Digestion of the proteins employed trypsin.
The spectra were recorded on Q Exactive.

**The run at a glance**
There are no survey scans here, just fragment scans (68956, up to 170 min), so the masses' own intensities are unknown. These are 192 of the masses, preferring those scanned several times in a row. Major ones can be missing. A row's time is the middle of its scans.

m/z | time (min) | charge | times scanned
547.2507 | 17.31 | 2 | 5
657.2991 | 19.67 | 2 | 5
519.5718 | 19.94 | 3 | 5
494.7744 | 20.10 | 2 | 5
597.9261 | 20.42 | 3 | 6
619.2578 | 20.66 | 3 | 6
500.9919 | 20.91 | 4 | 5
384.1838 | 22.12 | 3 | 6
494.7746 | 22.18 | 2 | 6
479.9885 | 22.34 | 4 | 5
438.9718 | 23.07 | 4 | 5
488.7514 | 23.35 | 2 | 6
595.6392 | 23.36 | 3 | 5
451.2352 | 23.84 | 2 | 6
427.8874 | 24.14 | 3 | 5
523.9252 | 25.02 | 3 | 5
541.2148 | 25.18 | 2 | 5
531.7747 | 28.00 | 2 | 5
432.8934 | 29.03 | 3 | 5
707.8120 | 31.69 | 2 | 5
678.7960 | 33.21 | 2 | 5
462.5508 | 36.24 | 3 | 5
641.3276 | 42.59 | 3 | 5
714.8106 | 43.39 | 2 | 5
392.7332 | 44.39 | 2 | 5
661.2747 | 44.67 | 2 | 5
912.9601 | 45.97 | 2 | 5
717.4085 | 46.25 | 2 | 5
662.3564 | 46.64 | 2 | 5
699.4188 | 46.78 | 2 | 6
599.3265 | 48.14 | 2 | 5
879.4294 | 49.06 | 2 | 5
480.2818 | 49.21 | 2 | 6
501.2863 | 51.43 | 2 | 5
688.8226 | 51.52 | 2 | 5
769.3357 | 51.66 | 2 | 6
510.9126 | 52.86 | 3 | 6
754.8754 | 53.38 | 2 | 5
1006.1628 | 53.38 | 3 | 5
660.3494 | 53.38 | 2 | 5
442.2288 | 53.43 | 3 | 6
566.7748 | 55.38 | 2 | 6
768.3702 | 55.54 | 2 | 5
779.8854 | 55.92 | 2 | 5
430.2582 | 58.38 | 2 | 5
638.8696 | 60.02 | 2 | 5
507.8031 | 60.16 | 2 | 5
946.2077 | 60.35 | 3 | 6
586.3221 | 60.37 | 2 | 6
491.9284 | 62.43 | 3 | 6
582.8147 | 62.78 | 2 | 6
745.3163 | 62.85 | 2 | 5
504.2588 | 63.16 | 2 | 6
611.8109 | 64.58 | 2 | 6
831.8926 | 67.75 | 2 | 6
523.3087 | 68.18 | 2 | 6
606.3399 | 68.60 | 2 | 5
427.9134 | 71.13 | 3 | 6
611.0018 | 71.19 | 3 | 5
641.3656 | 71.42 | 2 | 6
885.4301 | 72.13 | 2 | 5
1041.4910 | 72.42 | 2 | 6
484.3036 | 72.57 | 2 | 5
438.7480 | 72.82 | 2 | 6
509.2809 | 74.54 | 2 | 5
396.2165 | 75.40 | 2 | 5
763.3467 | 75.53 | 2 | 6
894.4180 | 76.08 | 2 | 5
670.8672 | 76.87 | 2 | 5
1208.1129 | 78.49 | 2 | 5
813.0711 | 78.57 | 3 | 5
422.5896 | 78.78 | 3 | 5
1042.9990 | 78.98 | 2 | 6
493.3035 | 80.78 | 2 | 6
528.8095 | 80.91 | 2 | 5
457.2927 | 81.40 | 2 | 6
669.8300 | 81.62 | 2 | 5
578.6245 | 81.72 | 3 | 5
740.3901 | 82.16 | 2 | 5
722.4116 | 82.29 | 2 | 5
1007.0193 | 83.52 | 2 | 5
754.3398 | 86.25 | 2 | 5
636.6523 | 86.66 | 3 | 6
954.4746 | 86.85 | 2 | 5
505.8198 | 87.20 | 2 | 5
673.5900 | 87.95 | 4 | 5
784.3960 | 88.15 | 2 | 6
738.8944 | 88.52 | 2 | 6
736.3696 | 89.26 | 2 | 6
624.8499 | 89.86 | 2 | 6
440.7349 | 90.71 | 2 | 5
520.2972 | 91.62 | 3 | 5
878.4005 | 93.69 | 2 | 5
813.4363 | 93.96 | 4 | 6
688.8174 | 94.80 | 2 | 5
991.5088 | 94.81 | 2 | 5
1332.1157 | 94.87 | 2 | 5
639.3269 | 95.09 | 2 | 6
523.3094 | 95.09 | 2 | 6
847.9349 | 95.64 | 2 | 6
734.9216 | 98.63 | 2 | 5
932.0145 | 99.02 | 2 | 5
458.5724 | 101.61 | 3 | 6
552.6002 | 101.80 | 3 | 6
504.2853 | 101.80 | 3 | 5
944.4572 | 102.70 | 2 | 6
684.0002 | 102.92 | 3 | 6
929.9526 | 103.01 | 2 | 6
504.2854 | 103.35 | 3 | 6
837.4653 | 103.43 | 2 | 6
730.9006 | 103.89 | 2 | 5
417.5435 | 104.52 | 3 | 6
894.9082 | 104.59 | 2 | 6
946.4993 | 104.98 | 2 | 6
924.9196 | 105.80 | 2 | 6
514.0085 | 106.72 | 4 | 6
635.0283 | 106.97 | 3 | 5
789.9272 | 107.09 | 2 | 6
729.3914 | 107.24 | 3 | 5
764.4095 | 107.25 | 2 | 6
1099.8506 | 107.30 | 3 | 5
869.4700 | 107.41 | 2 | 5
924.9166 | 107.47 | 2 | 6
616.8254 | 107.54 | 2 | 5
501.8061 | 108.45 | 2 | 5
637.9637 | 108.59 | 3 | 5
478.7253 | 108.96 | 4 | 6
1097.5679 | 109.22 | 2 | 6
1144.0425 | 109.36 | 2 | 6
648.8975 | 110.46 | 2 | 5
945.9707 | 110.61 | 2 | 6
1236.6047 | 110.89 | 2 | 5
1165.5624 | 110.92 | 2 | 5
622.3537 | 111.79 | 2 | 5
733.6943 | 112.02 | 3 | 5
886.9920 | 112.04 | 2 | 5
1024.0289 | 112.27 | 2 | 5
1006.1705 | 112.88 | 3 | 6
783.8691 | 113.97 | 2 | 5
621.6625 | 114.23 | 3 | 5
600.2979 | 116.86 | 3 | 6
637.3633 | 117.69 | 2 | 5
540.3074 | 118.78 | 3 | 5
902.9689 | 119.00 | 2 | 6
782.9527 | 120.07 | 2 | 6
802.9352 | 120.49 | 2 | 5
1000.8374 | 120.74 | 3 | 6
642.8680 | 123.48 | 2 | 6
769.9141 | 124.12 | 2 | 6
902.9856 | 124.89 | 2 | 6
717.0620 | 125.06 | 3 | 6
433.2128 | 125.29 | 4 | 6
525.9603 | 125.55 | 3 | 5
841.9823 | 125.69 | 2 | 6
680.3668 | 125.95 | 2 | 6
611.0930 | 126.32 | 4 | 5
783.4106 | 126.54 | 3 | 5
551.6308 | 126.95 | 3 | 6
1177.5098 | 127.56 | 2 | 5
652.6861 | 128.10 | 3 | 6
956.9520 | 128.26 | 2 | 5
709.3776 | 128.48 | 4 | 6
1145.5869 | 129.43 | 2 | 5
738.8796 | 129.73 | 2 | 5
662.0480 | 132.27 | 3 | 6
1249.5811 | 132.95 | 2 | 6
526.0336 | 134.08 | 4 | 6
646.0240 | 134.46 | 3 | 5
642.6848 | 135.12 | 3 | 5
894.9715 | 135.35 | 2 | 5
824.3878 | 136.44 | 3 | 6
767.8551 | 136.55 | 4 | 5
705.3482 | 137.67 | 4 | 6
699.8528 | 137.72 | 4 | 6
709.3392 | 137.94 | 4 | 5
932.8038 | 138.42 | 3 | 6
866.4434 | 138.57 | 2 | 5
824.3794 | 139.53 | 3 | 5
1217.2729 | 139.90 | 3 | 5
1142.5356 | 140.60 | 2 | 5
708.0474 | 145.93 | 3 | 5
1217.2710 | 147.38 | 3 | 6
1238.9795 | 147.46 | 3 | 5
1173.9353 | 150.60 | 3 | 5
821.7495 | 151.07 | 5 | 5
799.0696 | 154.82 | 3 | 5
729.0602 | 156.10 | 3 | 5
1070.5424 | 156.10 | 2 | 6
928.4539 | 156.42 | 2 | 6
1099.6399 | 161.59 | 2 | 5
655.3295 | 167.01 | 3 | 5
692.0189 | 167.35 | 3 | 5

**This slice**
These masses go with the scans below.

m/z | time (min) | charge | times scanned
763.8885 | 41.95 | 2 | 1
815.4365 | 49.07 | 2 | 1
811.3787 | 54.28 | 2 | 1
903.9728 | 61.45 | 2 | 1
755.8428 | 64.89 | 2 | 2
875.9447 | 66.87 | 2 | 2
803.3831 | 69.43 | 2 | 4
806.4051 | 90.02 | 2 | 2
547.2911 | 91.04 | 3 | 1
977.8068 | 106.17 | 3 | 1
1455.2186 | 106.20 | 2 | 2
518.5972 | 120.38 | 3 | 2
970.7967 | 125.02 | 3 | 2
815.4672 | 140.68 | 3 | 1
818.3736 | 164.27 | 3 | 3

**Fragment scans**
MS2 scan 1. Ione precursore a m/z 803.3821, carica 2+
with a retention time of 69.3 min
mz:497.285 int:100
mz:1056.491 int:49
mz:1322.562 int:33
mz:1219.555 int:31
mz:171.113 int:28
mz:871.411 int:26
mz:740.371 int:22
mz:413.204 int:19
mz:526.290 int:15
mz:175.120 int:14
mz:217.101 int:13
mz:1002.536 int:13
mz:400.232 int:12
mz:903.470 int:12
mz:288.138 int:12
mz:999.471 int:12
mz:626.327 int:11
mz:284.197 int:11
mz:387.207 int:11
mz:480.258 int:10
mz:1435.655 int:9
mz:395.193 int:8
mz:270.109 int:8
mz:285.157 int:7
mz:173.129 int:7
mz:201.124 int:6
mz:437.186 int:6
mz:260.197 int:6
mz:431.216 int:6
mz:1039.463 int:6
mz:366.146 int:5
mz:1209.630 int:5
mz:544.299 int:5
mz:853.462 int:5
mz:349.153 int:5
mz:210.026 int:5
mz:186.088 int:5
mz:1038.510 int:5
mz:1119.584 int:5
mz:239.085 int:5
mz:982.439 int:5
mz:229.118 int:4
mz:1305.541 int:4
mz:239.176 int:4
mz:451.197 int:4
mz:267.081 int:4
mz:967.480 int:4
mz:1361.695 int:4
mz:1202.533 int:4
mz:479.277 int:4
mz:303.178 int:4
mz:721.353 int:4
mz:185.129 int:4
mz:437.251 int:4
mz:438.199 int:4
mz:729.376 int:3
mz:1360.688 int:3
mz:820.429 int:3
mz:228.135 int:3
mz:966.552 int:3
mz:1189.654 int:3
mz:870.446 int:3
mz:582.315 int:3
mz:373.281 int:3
Best hit: VALCYGQMNEPPGAR [0.99]
Peaks accounted for: 175.120 [y1]; 303.178 [y3]; 400.232 [y4]; 497.285 [y5]; 626.327 [y6]; 740.371 [y7]; 871.411 [y8]; 999.471 [y9]; 1056.491 [y10]; 1219.555 [y11]; 1322.562 [y12]; 1435.655 [y13]; 171.113 [b2]; 284.197 [b3]; 387.207 [b4]; 480.258 [y5-NH3]; 982.439 [y9-NH3]; 1039.463 [y10-NH3]; 1202.533 [y11-NH3]; 1305.541 [y12-NH3]; 185.129 [int AL]; 186.088 [int GQ]; 217.101 [int LC]; 239.085 [int CY-CO]; 267.081 [int CY]; 288.138 [int ALC]; 349.153 [int YGQ]; 437.186 [int LCYG]; 438.199 [int NEPP]

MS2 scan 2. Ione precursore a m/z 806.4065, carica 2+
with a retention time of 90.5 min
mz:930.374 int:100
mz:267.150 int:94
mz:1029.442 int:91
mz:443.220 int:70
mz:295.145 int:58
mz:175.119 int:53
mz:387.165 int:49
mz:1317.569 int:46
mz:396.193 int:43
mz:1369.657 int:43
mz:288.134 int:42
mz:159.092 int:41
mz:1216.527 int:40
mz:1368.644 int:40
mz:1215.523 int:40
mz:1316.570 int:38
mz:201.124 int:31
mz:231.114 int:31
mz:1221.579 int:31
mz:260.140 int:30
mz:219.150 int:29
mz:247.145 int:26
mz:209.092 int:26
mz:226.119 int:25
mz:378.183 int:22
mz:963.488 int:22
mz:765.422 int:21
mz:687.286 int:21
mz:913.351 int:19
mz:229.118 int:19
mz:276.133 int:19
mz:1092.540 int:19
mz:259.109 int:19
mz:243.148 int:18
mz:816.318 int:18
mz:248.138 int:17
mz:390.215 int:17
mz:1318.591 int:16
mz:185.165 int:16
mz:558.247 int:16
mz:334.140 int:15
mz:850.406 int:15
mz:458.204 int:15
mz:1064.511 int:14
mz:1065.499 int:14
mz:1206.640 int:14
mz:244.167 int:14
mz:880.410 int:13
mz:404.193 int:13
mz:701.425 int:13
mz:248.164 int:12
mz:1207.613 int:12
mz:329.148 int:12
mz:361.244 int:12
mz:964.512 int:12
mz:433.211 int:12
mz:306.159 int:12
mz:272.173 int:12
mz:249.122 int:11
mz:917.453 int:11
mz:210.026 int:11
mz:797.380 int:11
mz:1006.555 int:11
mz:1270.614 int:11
Best hit: NKFEELC(cam)SSLIDR via the M+1 peak [0.90]
Peaks accounted for: 175.119 [y1]; 850.406 [y7]; 963.488 [y8]; 1092.540 [y9]; 1221.579 [y10]; 1368.644 [y11]; 243.148 [b2]; 390.215 [b3]; 226.119 [b2-NH3]; 797.380 [prec-NH3²⁺]; 1369.657 [y11 isotope]

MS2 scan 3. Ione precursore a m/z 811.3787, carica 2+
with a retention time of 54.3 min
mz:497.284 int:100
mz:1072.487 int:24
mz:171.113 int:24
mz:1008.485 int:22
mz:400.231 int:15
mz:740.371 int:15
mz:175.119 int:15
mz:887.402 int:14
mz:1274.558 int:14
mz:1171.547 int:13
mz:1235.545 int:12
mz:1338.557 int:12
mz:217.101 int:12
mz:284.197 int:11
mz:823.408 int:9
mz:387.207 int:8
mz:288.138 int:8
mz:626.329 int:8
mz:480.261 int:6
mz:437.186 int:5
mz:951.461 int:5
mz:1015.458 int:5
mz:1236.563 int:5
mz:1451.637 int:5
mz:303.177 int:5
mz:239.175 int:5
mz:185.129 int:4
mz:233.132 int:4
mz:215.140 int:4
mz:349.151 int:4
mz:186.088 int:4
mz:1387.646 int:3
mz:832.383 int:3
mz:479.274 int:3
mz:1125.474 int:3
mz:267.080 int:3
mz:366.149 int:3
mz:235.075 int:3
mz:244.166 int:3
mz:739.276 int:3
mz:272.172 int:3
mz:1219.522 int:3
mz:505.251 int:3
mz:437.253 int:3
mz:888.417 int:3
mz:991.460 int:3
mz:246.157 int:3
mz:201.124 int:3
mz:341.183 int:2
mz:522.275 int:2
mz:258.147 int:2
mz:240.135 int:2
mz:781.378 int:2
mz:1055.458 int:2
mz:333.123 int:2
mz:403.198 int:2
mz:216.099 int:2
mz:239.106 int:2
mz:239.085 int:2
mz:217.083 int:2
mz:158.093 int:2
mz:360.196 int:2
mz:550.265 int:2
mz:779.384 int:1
Relative to scan 1, the neutral mass is about 15.99 Da heavier. Recurring here: scan 1's b3, b4, y1, y3, y4, y5, y6 and y7. Shifted by that mass: that scan's y8 to 887.402, y9 to 1015.458, y10 to 1072.487, y11 to 1235.545, y12 to 1338.557.
Best hit: VALCYGQM(ox)NEPPGAR [0.99]
Peaks accounted for: 175.119 [y1]; 246.157 [y2]; 303.177 [y3]; 400.231 [y4]; 497.284 [y5]; 626.329 [y6]; 740.371 [y7]; 887.402 [y8]; 1015.458 [y9]; 1072.487 [y10]; 1235.545 [y11]; 1338.557 [y12]; 1451.637 [y13]; 171.113 [b2]; 284.197 [b3]; 387.207 [b4]; 550.265 [b5]; 1125.474 [b10]; 158.093 [y1-NH3]; 480.261 [y5-NH3]; 823.408 [y8-CH4SO]; 951.461 [y9-CH4SO]; 1008.485 [y10-CH4SO]; 1055.458 [y10-NH3]; 1171.547 [y11-CH4SO]; 1274.558 [y12-CH4SO]; 1387.646 [y13-CH4SO]; 522.275 [a5]; 779.384 [prec-CH4SO²⁺]; 185.129 [int AL]; 186.088 [int GQ]; 217.101 [int LC]; 239.085 [int CY-CO]; 267.080 [int CY]; 288.138 [int ALC]; 333.123 [int GQM(ox)]; 349.151 [int YGQ]; 437.186 [int LCYG]

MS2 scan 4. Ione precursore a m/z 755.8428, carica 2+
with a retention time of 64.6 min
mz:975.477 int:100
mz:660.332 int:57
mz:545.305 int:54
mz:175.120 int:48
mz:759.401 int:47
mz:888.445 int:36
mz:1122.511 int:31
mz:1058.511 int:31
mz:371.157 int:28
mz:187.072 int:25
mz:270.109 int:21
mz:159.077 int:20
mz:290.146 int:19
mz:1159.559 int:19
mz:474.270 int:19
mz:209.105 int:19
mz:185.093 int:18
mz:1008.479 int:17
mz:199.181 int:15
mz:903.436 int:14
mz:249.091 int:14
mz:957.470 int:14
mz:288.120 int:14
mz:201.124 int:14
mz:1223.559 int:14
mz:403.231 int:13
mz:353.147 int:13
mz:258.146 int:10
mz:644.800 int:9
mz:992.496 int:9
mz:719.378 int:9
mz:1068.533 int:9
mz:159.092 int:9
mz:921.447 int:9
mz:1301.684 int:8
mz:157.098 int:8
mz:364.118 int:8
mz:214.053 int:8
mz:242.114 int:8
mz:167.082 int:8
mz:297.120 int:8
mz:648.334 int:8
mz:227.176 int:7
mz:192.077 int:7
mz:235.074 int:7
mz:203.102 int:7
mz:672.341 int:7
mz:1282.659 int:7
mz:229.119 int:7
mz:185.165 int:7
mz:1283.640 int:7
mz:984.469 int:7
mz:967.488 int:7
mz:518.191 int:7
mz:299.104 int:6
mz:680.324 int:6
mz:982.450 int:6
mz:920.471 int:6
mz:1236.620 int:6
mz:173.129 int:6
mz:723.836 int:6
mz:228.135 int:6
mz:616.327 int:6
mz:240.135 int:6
Best hit: DATTMSEVDSAIDR [0.95]
Peaks accounted for: 175.120 [y1]; 290.146 [y2]; 403.231 [y3]; 474.270 [y4]; 1122.511 [y10]; 1223.559 [y11]; 187.072 [b2]; 288.120 [b3]; 270.109 [b3-H2O]; 371.157 [b4-H2O]; 159.077 [a2]

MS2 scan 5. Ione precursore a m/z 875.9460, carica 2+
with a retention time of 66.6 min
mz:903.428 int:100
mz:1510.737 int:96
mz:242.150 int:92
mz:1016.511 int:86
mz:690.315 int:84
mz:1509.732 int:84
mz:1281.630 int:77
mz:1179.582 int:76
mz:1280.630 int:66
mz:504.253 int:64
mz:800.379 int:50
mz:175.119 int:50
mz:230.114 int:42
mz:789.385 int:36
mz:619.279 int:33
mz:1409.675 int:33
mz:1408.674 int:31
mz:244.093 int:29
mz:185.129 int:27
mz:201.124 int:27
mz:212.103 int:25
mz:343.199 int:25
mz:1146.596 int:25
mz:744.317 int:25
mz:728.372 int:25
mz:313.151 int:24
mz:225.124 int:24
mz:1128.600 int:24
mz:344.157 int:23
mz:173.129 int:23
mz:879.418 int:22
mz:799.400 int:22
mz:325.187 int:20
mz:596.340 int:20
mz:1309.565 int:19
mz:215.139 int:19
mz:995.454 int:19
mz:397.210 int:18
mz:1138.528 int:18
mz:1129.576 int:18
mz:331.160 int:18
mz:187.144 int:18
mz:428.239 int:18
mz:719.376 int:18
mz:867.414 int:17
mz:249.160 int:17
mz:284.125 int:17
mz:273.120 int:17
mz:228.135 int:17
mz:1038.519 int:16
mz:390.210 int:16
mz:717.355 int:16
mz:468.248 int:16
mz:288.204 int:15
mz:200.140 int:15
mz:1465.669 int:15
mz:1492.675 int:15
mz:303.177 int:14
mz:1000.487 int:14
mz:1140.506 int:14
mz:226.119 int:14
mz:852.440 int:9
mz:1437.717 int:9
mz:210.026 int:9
Best hit: IQTQTYLNVADNSGAR [0.99]
Peaks accounted for: 175.119 [y1]; 303.177 [y3]; 390.210 [y4]; 504.253 [y5]; 619.279 [y6]; 690.315 [y7]; 789.385 [y8]; 903.428 [y9]; 1016.511 [y10]; 1179.582 [y11]; 1280.630 [y12]; 1408.674 [y13]; 1509.732 [y14]; 242.150 [b2]; 343.199 [b3]; 225.124 [b2-NH3]; 325.187 [b3-H2O]; 717.355 [b6-H2O]; 200.140 [int LN-CO]; 212.103 [int QT-H2O]; 228.135 [int LN]; 230.114 [int QT]; 313.151 [int TQT-H2O]; 331.160 [int TQT]; 1281.630 [y12 isotope]; 1409.675 [y13 isotope]; 1510.737 [y14 isotope]

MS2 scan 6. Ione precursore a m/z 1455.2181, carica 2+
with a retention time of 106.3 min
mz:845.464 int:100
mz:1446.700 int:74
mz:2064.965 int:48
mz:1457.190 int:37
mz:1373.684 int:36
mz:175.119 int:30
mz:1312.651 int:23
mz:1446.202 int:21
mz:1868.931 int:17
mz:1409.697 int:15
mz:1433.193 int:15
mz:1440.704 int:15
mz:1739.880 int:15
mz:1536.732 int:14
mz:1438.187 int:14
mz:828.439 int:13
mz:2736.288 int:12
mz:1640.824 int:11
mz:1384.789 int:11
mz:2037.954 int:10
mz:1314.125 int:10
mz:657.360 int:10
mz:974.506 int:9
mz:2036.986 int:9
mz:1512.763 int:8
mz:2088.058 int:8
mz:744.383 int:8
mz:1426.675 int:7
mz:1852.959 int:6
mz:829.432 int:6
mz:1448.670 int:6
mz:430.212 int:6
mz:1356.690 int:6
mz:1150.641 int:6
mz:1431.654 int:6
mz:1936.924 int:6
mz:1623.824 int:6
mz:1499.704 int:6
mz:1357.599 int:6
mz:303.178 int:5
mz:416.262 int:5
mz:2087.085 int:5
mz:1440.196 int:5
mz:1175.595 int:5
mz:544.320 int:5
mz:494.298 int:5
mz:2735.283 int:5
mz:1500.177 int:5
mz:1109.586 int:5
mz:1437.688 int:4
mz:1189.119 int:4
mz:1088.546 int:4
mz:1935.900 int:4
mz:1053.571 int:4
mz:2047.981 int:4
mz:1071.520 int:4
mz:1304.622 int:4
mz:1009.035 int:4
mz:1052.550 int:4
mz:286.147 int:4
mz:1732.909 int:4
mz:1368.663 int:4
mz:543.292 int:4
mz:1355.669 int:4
Best hit: GVESC(cam)C(cam)LSFIVQRPTSNEPGFQLQR [0.99]
Peaks accounted for: 175.119 [y1]; 303.178 [y2]; 416.262 [y3]; 544.320 [y4]; 845.464 [y7]; 974.506 [y8]; 1088.546 [y9]; 1175.595 [y10]; 1373.684 [y12]; 829.432 [y14²⁺]; 1009.035 [y17²⁺]; 1052.550 [y18²⁺]; 1189.119 [y20²⁺]; 1312.651 [y22²⁺]; 1536.732 [b13]; 1935.900 [b17]; 2064.965 [b18]; 2735.283 [b24]; 286.147 [y2-NH3]; 828.439 [y7-NH3]; 1071.520 [y9-NH3]; 1355.669 [y12-H2O]; 1512.763 [y13-NH3]; 1640.824 [y14-NH3]; 1739.880 [y15-NH3]; 1852.959 [y16-NH3]; 2087.085 [y18-NH3]; 2736.288 [y23-NH3]; 1368.663 [y23-NH3²⁺]; 1446.202 [prec-H2O²⁺]; 1446.700 [prec-NH3²⁺]; 430.212 [int PGFQ]; 543.292 [int PGFQL]

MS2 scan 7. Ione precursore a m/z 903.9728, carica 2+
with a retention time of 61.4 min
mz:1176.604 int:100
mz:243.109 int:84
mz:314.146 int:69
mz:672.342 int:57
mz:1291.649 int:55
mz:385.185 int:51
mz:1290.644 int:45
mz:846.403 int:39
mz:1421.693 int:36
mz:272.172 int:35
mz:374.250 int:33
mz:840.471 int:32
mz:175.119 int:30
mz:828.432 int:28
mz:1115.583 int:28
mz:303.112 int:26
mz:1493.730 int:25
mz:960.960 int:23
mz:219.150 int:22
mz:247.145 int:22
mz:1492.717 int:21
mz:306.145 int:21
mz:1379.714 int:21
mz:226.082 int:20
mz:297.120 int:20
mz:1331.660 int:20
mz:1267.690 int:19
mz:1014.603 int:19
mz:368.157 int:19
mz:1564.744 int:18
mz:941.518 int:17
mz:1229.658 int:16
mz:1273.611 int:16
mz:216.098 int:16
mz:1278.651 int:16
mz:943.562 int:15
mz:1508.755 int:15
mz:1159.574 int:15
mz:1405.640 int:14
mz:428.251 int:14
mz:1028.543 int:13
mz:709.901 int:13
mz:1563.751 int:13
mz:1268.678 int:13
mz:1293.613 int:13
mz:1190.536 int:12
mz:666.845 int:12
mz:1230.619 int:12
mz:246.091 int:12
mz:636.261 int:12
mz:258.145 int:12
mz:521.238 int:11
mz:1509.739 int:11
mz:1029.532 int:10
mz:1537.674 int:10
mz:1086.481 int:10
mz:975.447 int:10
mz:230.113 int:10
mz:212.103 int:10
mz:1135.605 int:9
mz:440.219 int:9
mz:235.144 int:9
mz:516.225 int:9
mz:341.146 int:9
Best hit: GLKETYSSLGVPASGNAR [0.99]
Peaks accounted for: 175.119 [y1]; 672.342 [y7]; 828.432 [y9]; 941.518 [y10]; 1028.543 [y11]; 1115.583 [y12]; 1278.651 [y13]; 1379.714 [y14]; 1508.755 [y15]; 428.251 [b4]; 1135.605 [b11]

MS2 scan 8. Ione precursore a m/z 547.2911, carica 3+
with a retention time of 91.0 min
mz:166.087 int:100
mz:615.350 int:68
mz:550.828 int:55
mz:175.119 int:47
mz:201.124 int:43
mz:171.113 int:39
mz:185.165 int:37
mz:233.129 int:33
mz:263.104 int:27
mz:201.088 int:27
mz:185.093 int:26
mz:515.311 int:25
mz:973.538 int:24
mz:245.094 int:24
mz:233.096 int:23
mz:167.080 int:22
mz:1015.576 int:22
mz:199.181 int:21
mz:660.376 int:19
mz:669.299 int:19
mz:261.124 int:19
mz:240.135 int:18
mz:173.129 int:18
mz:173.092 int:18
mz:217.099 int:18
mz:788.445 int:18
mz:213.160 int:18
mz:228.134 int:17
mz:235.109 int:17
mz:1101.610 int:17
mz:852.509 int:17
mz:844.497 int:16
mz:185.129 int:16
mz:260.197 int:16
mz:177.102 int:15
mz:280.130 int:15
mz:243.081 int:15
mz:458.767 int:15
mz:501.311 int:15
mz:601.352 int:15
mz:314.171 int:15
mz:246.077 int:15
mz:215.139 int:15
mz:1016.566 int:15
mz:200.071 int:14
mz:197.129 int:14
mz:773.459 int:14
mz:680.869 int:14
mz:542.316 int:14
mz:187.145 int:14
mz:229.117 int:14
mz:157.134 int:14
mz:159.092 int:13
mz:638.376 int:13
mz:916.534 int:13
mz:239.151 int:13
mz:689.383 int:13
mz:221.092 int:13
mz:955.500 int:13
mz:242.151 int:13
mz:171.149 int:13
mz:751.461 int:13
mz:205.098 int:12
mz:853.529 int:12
Best hit: KQFE(me)K(me)VQLAEMNF [0.80]
Peaks accounted for: 166.087 [y1]; 280.130 [y2]; 916.534 [b7]; 458.767 [b7²⁺]; 515.311 [b8²⁺]; 550.828 [b9²⁺]; 615.350 [b10²⁺]; 680.869 [b11²⁺]; 263.104 [y2-NH3]; 239.151 [b2-H2O]; 240.135 [b2-NH3]; 542.316 [b9-NH3²⁺]; 314.171 [int LAE]

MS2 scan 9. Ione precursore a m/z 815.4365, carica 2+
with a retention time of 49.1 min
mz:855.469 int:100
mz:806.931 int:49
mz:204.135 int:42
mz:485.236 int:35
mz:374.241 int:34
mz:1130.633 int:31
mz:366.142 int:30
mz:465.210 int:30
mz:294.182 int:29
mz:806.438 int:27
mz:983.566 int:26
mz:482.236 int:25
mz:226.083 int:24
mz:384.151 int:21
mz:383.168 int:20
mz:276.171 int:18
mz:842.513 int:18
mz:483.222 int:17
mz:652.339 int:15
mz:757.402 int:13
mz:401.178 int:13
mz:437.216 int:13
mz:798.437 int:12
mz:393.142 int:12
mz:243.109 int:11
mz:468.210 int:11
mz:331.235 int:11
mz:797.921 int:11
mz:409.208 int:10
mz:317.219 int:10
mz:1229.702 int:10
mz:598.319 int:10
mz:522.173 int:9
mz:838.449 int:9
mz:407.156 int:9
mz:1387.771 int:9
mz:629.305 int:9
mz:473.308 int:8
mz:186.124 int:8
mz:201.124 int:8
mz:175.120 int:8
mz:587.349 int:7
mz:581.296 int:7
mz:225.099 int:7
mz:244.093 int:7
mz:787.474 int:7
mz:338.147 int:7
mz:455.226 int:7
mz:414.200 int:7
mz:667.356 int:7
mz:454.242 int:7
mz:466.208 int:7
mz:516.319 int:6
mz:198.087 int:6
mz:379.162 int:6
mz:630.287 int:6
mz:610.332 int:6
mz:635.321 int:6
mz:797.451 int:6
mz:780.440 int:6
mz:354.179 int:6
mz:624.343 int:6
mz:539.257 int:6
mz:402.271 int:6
Best hit: QNGTVFKPGNNVGIGK [0.90]
Peaks accounted for: 204.135 [y2]; 317.219 [y3]; 374.241 [y4]; 473.308 [y5]; 587.349 [y6]; 855.469 [y9]; 983.566 [y10]; 1130.633 [y11]; 1229.702 [y12]; 1387.771 [y14]; 243.109 [b2]; 401.178 [b4]; 186.124 [y2-H2O]; 838.449 [y9-NH3]; 225.099 [b2-H2O]; 226.083 [b2-NH3]; 383.168 [b4-H2O]; 384.151 [b4-NH3]; 482.236 [b5-H2O]; 483.222 [b5-NH3]; 629.305 [b6-H2O]; 630.287 [b6-NH3]; 757.402 [b7-H2O]; 806.438 [prec-H2O²⁺]; 806.931 [prec-NH3²⁺]; 201.124 [int TV]; 276.171 [int FK]; 539.257 [int PGNNVG]

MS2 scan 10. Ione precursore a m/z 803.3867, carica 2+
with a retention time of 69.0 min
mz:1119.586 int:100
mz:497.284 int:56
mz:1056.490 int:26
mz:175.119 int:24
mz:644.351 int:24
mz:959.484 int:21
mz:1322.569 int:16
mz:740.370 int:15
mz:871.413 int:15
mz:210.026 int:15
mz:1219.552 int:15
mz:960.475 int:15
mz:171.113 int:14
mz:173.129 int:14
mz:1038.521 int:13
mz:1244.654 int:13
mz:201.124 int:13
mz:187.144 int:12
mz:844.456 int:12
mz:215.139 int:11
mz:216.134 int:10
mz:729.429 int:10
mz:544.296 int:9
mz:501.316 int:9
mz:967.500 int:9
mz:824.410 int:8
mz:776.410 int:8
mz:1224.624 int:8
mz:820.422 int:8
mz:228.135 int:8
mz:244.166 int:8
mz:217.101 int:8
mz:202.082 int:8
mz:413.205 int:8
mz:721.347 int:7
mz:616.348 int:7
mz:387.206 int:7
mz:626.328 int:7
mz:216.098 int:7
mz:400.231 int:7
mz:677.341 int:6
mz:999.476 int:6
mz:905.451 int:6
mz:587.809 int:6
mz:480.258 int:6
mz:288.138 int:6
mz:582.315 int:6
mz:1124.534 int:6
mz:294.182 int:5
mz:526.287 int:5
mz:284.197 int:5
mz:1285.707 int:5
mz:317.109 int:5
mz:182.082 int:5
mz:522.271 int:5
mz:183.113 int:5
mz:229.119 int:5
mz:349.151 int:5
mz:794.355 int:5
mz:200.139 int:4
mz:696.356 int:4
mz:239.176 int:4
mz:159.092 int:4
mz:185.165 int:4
Same precursor as scan 1 and at about the same time. The peaks in common include scan 1's y5, y6, y7, y8, y9, y10, y11 and y12.
Best hit: VALCYGQMNEPPGAR [0.99]
Peaks accounted for: 175.119 [y1]; 400.231 [y4]; 497.284 [y5]; 626.328 [y6]; 740.370 [y7]; 871.413 [y8]; 999.476 [y9]; 1056.490 [y10]; 1219.552 [y11]; 1322.569 [y12]; 171.113 [b2]; 284.197 [b3]; 387.206 [b4]; 480.258 [y5-NH3]; 288.138 [int ALC]; 349.151 [int YGQ]

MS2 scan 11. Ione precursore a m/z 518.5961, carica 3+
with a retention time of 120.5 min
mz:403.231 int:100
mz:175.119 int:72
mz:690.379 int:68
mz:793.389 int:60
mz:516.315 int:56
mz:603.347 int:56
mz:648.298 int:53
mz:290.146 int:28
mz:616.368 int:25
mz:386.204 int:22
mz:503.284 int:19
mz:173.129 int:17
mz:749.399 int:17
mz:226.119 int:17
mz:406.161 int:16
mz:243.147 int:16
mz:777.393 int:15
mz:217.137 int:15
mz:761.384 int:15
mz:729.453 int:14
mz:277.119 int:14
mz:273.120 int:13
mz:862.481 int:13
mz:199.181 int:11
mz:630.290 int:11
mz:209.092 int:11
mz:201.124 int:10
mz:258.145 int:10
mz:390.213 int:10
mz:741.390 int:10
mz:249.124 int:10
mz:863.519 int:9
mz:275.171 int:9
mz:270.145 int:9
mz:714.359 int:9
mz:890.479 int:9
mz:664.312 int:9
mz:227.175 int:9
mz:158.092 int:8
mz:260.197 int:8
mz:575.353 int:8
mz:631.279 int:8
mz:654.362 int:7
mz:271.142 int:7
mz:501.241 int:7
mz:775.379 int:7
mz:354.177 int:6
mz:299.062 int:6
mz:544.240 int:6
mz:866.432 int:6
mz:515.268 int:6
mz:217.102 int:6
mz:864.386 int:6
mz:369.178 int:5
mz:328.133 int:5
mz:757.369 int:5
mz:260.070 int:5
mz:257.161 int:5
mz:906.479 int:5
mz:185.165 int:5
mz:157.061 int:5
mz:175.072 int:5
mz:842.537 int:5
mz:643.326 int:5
Best hit: NKFEELCSSLIDR [0.99]
Peaks accounted for: 175.119 [y1]; 290.146 [y2]; 403.231 [y3]; 516.315 [y4]; 603.347 [y5]; 690.379 [y6]; 793.389 [y7]; 906.479 [y8]; 243.147 [b2]; 390.213 [b3]; 648.298 [b5]; 761.384 [b6]; 864.386 [b7]; 158.092 [y1-NH3]; 273.120 [y2-NH3]; 386.204 [y3-NH3]; 775.379 [y7-H2O]; 226.119 [b2-NH3]; 630.290 [b5-H2O]; 631.279 [b5-NH3]; 157.061 [int SS-H2O]; 173.129 [int SL-CO]; 175.072 [int SS]; 199.181 [int LI-CO]; 201.124 [int SL]; 217.102 [int LC]; 227.175 [int LI]; 249.124 [int FE-CO]; 277.119 [int FE]; 406.161 [int FEE]

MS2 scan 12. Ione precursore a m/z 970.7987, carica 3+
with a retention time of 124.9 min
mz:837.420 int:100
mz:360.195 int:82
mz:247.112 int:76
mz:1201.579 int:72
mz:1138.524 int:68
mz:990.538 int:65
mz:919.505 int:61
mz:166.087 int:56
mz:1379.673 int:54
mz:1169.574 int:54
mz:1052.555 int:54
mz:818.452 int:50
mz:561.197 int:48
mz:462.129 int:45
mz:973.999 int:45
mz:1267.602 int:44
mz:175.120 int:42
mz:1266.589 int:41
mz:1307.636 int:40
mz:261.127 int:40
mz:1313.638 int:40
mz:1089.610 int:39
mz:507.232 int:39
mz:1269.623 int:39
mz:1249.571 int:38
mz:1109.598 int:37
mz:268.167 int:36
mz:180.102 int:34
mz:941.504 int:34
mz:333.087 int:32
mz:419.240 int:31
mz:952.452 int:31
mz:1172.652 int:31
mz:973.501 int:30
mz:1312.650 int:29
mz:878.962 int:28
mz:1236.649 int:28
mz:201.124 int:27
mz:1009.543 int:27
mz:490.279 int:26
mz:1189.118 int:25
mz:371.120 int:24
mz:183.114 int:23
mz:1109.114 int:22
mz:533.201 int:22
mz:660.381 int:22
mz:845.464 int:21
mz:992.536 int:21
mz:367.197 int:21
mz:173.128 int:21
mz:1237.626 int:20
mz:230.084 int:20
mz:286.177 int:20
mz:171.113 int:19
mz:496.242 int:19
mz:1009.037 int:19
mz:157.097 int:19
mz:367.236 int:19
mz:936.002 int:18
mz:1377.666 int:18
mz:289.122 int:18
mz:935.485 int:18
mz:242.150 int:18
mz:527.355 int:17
Best hit: GVESC(cam)C(cam)LSFIVQRPTSNEPGFQLQR via the M+1 peak [0.80]
Peaks accounted for: 175.120 [y1]; 845.464 [y7]; 878.962 [y15²⁺]; 1009.037 [y17²⁺]; 1052.555 [y18²⁺]; 1189.118 [y20²⁺]; 1312.650 [y22²⁺]; 157.097 [b2]; 533.201 [b5]; 1009.543 [y17²⁺ isotope]

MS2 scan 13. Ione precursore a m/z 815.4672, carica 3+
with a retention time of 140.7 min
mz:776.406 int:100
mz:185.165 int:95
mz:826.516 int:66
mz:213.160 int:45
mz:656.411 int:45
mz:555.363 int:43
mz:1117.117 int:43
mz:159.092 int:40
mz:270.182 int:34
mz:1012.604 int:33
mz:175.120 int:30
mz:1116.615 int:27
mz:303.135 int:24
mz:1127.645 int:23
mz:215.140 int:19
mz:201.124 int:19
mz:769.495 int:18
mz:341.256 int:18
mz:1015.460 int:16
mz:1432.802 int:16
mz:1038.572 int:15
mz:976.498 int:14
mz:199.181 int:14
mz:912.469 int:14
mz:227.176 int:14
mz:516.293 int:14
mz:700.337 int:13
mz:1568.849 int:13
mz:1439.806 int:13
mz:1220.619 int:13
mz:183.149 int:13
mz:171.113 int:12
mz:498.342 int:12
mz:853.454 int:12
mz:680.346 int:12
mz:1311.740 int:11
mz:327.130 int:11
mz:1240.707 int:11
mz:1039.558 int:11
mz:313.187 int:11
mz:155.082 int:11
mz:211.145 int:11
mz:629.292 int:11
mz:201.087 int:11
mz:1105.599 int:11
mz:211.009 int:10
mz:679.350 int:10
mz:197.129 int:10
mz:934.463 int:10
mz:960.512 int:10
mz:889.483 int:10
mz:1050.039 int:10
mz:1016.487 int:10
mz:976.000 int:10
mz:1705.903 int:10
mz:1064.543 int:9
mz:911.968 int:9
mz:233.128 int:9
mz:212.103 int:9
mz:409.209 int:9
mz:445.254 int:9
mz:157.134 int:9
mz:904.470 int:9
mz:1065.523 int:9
Best hit: LVGVGVITHEQALDWGLTGPLLR [0.99]
Peaks accounted for: 175.120 [y1]; 498.342 [y4]; 555.363 [y5]; 656.411 [y6]; 769.495 [y7]; 826.516 [y8]; 1012.604 [y9]; 1240.707 [y11]; 1311.740 [y12]; 1439.806 [y13]; 1568.849 [y14]; 1705.903 [y15]; 853.454 [y15²⁺]; 1038.572 [y19²⁺]; 1116.615 [y21²⁺]; 213.160 [b2]; 270.182 [b3]; 776.406 [y14-NH3²⁺]; 185.165 [a2]; 155.082 [int GP]; 171.113 [int GL]; 183.149 [int PL-CO]; 197.129 [int IT-H2O]; 199.181 [int LL-CO]; 211.145 [int PL]; 215.140 [int IT]; 227.176 [int LL]; 313.187 [int QAL]; 159.092 [immonium W]; 1117.117 [y21²⁺ isotope]

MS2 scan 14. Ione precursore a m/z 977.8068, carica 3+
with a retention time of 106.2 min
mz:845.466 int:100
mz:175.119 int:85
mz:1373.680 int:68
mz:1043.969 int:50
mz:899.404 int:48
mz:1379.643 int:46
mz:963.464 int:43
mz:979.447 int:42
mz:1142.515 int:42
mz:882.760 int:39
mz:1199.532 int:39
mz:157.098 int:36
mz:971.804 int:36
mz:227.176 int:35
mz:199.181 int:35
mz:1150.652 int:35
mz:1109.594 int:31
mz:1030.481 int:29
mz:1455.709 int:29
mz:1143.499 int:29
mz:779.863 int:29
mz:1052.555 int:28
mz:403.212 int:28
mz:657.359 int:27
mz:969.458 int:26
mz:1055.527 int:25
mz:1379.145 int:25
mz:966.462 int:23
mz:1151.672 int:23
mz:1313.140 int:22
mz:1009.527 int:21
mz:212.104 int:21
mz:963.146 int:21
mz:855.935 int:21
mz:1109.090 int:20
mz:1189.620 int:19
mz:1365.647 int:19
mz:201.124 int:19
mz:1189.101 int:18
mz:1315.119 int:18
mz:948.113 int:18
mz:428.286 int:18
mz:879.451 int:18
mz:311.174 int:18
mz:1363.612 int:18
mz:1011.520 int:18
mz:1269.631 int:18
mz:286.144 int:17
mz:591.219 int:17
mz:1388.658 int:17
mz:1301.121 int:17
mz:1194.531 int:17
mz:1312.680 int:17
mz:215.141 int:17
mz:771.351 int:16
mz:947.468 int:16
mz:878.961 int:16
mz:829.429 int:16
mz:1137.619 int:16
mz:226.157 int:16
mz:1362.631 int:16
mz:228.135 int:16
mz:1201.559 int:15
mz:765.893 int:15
Compared with scan 6, the neutral mass is about 21.98 Da heavier. Shared peaks include that scan's y1, y7, y12, y14²⁺, y18²⁺ and y20²⁺.
Best hit: GVESC(cam)C(cam)LSFIVQRPTSNEPGFQLQR plus a sodium ion in place of a proton (+21.982 Da), site not determined [0.90]
Peaks accounted for: 175.119 [y1]; 845.466 [y7]; 1373.680 [y12]; 829.429 [y14²⁺]; 878.961 [y15²⁺]; 1052.555 [y18²⁺]; 1109.090 [y19²⁺]; 1189.101 [y20²⁺]; 157.098 [b2]; 779.863 [b13²⁺]; 979.447 [b17²⁺]; 1043.969 [b18²⁺]; 1194.531 [b21²⁺]; 1315.119 [b23²⁺]; 1379.145 [b24²⁺]; 1379.643 [y23-NH3²⁺]; 771.351 [b13-NH3²⁺]; 971.804 [prec-H2O³⁺]; 1109.594 [y19²⁺ isotope]

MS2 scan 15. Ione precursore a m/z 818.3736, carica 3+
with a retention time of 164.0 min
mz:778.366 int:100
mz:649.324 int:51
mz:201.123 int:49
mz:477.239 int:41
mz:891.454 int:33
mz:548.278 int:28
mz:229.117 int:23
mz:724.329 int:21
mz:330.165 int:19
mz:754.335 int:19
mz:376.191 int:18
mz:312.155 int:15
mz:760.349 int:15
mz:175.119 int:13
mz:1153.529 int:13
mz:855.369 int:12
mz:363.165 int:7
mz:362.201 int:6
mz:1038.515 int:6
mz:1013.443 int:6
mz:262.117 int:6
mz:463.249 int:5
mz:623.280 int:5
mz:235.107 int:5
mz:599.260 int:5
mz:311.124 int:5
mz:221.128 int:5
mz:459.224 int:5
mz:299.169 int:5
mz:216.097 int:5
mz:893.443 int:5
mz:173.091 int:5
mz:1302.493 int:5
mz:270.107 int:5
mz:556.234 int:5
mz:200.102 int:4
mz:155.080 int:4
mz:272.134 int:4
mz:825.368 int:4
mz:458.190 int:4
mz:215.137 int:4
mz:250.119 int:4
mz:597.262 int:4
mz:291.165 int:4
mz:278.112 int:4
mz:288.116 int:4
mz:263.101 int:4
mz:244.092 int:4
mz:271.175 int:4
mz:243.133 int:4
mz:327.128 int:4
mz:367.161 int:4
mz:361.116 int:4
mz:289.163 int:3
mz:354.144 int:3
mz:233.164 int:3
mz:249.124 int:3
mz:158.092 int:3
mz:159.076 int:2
Best hit: unidentified

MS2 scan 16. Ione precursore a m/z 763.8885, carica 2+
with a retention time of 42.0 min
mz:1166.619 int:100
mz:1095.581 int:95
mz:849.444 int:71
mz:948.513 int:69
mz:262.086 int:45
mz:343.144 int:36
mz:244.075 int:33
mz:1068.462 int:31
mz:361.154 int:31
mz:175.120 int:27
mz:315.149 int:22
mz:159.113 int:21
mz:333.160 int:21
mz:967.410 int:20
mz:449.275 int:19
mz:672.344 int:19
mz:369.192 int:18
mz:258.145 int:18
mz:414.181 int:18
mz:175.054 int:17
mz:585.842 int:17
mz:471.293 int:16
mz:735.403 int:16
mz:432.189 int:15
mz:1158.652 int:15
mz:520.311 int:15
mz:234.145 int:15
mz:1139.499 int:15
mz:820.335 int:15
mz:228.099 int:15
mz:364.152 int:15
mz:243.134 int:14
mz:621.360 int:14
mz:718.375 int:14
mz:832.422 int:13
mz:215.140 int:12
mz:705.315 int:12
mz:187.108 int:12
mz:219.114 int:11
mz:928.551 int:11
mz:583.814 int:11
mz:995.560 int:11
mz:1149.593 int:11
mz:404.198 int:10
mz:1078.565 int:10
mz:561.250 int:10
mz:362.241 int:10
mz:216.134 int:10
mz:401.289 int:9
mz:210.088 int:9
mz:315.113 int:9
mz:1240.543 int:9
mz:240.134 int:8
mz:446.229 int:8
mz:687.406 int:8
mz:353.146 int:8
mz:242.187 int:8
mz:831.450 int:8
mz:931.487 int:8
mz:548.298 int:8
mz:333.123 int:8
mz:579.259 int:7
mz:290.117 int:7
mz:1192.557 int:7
Best hit: ACSVAFVNNTASSKK [0.95]
Peaks accounted for: 362.241 [y3]; 449.275 [y4]; 520.311 [y5]; 621.360 [y6]; 735.403 [y7]; 849.444 [y8]; 948.513 [y9]; 1095.581 [y10]; 548.298 [y10²⁺]; 1166.619 [y11]; 583.814 [y11²⁺]; 175.054 [b2]; 262.086 [b3]; 361.154 [b4]; 432.189 [b5]; 579.259 [b6]; 718.375 [y7-NH3]; 832.422 [y8-NH3]; 931.487 [y9-NH3]; 1078.565 [y10-NH3]; 1149.593 [y11-NH3]; 244.075 [b3-H2O]; 343.144 [b4-H2O]; 414.181 [b5-H2O]; 561.250 [b6-H2O]; 333.160 [a4]; 404.198 [a5]; 159.113 [int SV-CO]; 187.108 [int SV]; 216.134 [int SK]; 219.114 [int AF]; 240.134 [int SVA-H2O]; 258.145 [int SVA]; 290.117 [int CSV]

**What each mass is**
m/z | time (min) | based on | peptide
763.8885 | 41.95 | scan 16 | ACSVAFVNNTASSKK
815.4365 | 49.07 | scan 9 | QNGTVFKPGNNVGIGK
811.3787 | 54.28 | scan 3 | VALCYGQM(ox)NEPPGAR
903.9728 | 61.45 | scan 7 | GLKETYSSLGVPASGNAR
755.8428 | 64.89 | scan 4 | DATTMSEVDSAIDR
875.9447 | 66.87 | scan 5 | IQTQTYLNVADNSGAR
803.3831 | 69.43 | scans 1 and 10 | VALCYGQMNEPPGAR
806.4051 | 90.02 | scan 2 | NKFEELC(cam)SSLIDR via the M+1 peak
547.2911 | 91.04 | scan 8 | KQFE(me)K(me)VQLAEMNF (uncertain)
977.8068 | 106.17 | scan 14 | GVESC(cam)C(cam)LSFIVQRPTSNEPGFQLQR, carrying a sodium ion in place of a proton (+21.982 Da) at an undetermined site
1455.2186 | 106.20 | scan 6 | GVESC(cam)C(cam)LSFIVQRPTSNEPGFQLQR
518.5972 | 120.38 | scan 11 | NKFEELCSSLIDR
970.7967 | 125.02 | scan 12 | GVESC(cam)C(cam)LSFIVQRPTSNEPGFQLQR via the M+1 peak (uncertain)
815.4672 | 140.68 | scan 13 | LVGVGVITHEQALDWGLTGPLLR
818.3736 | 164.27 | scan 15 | no label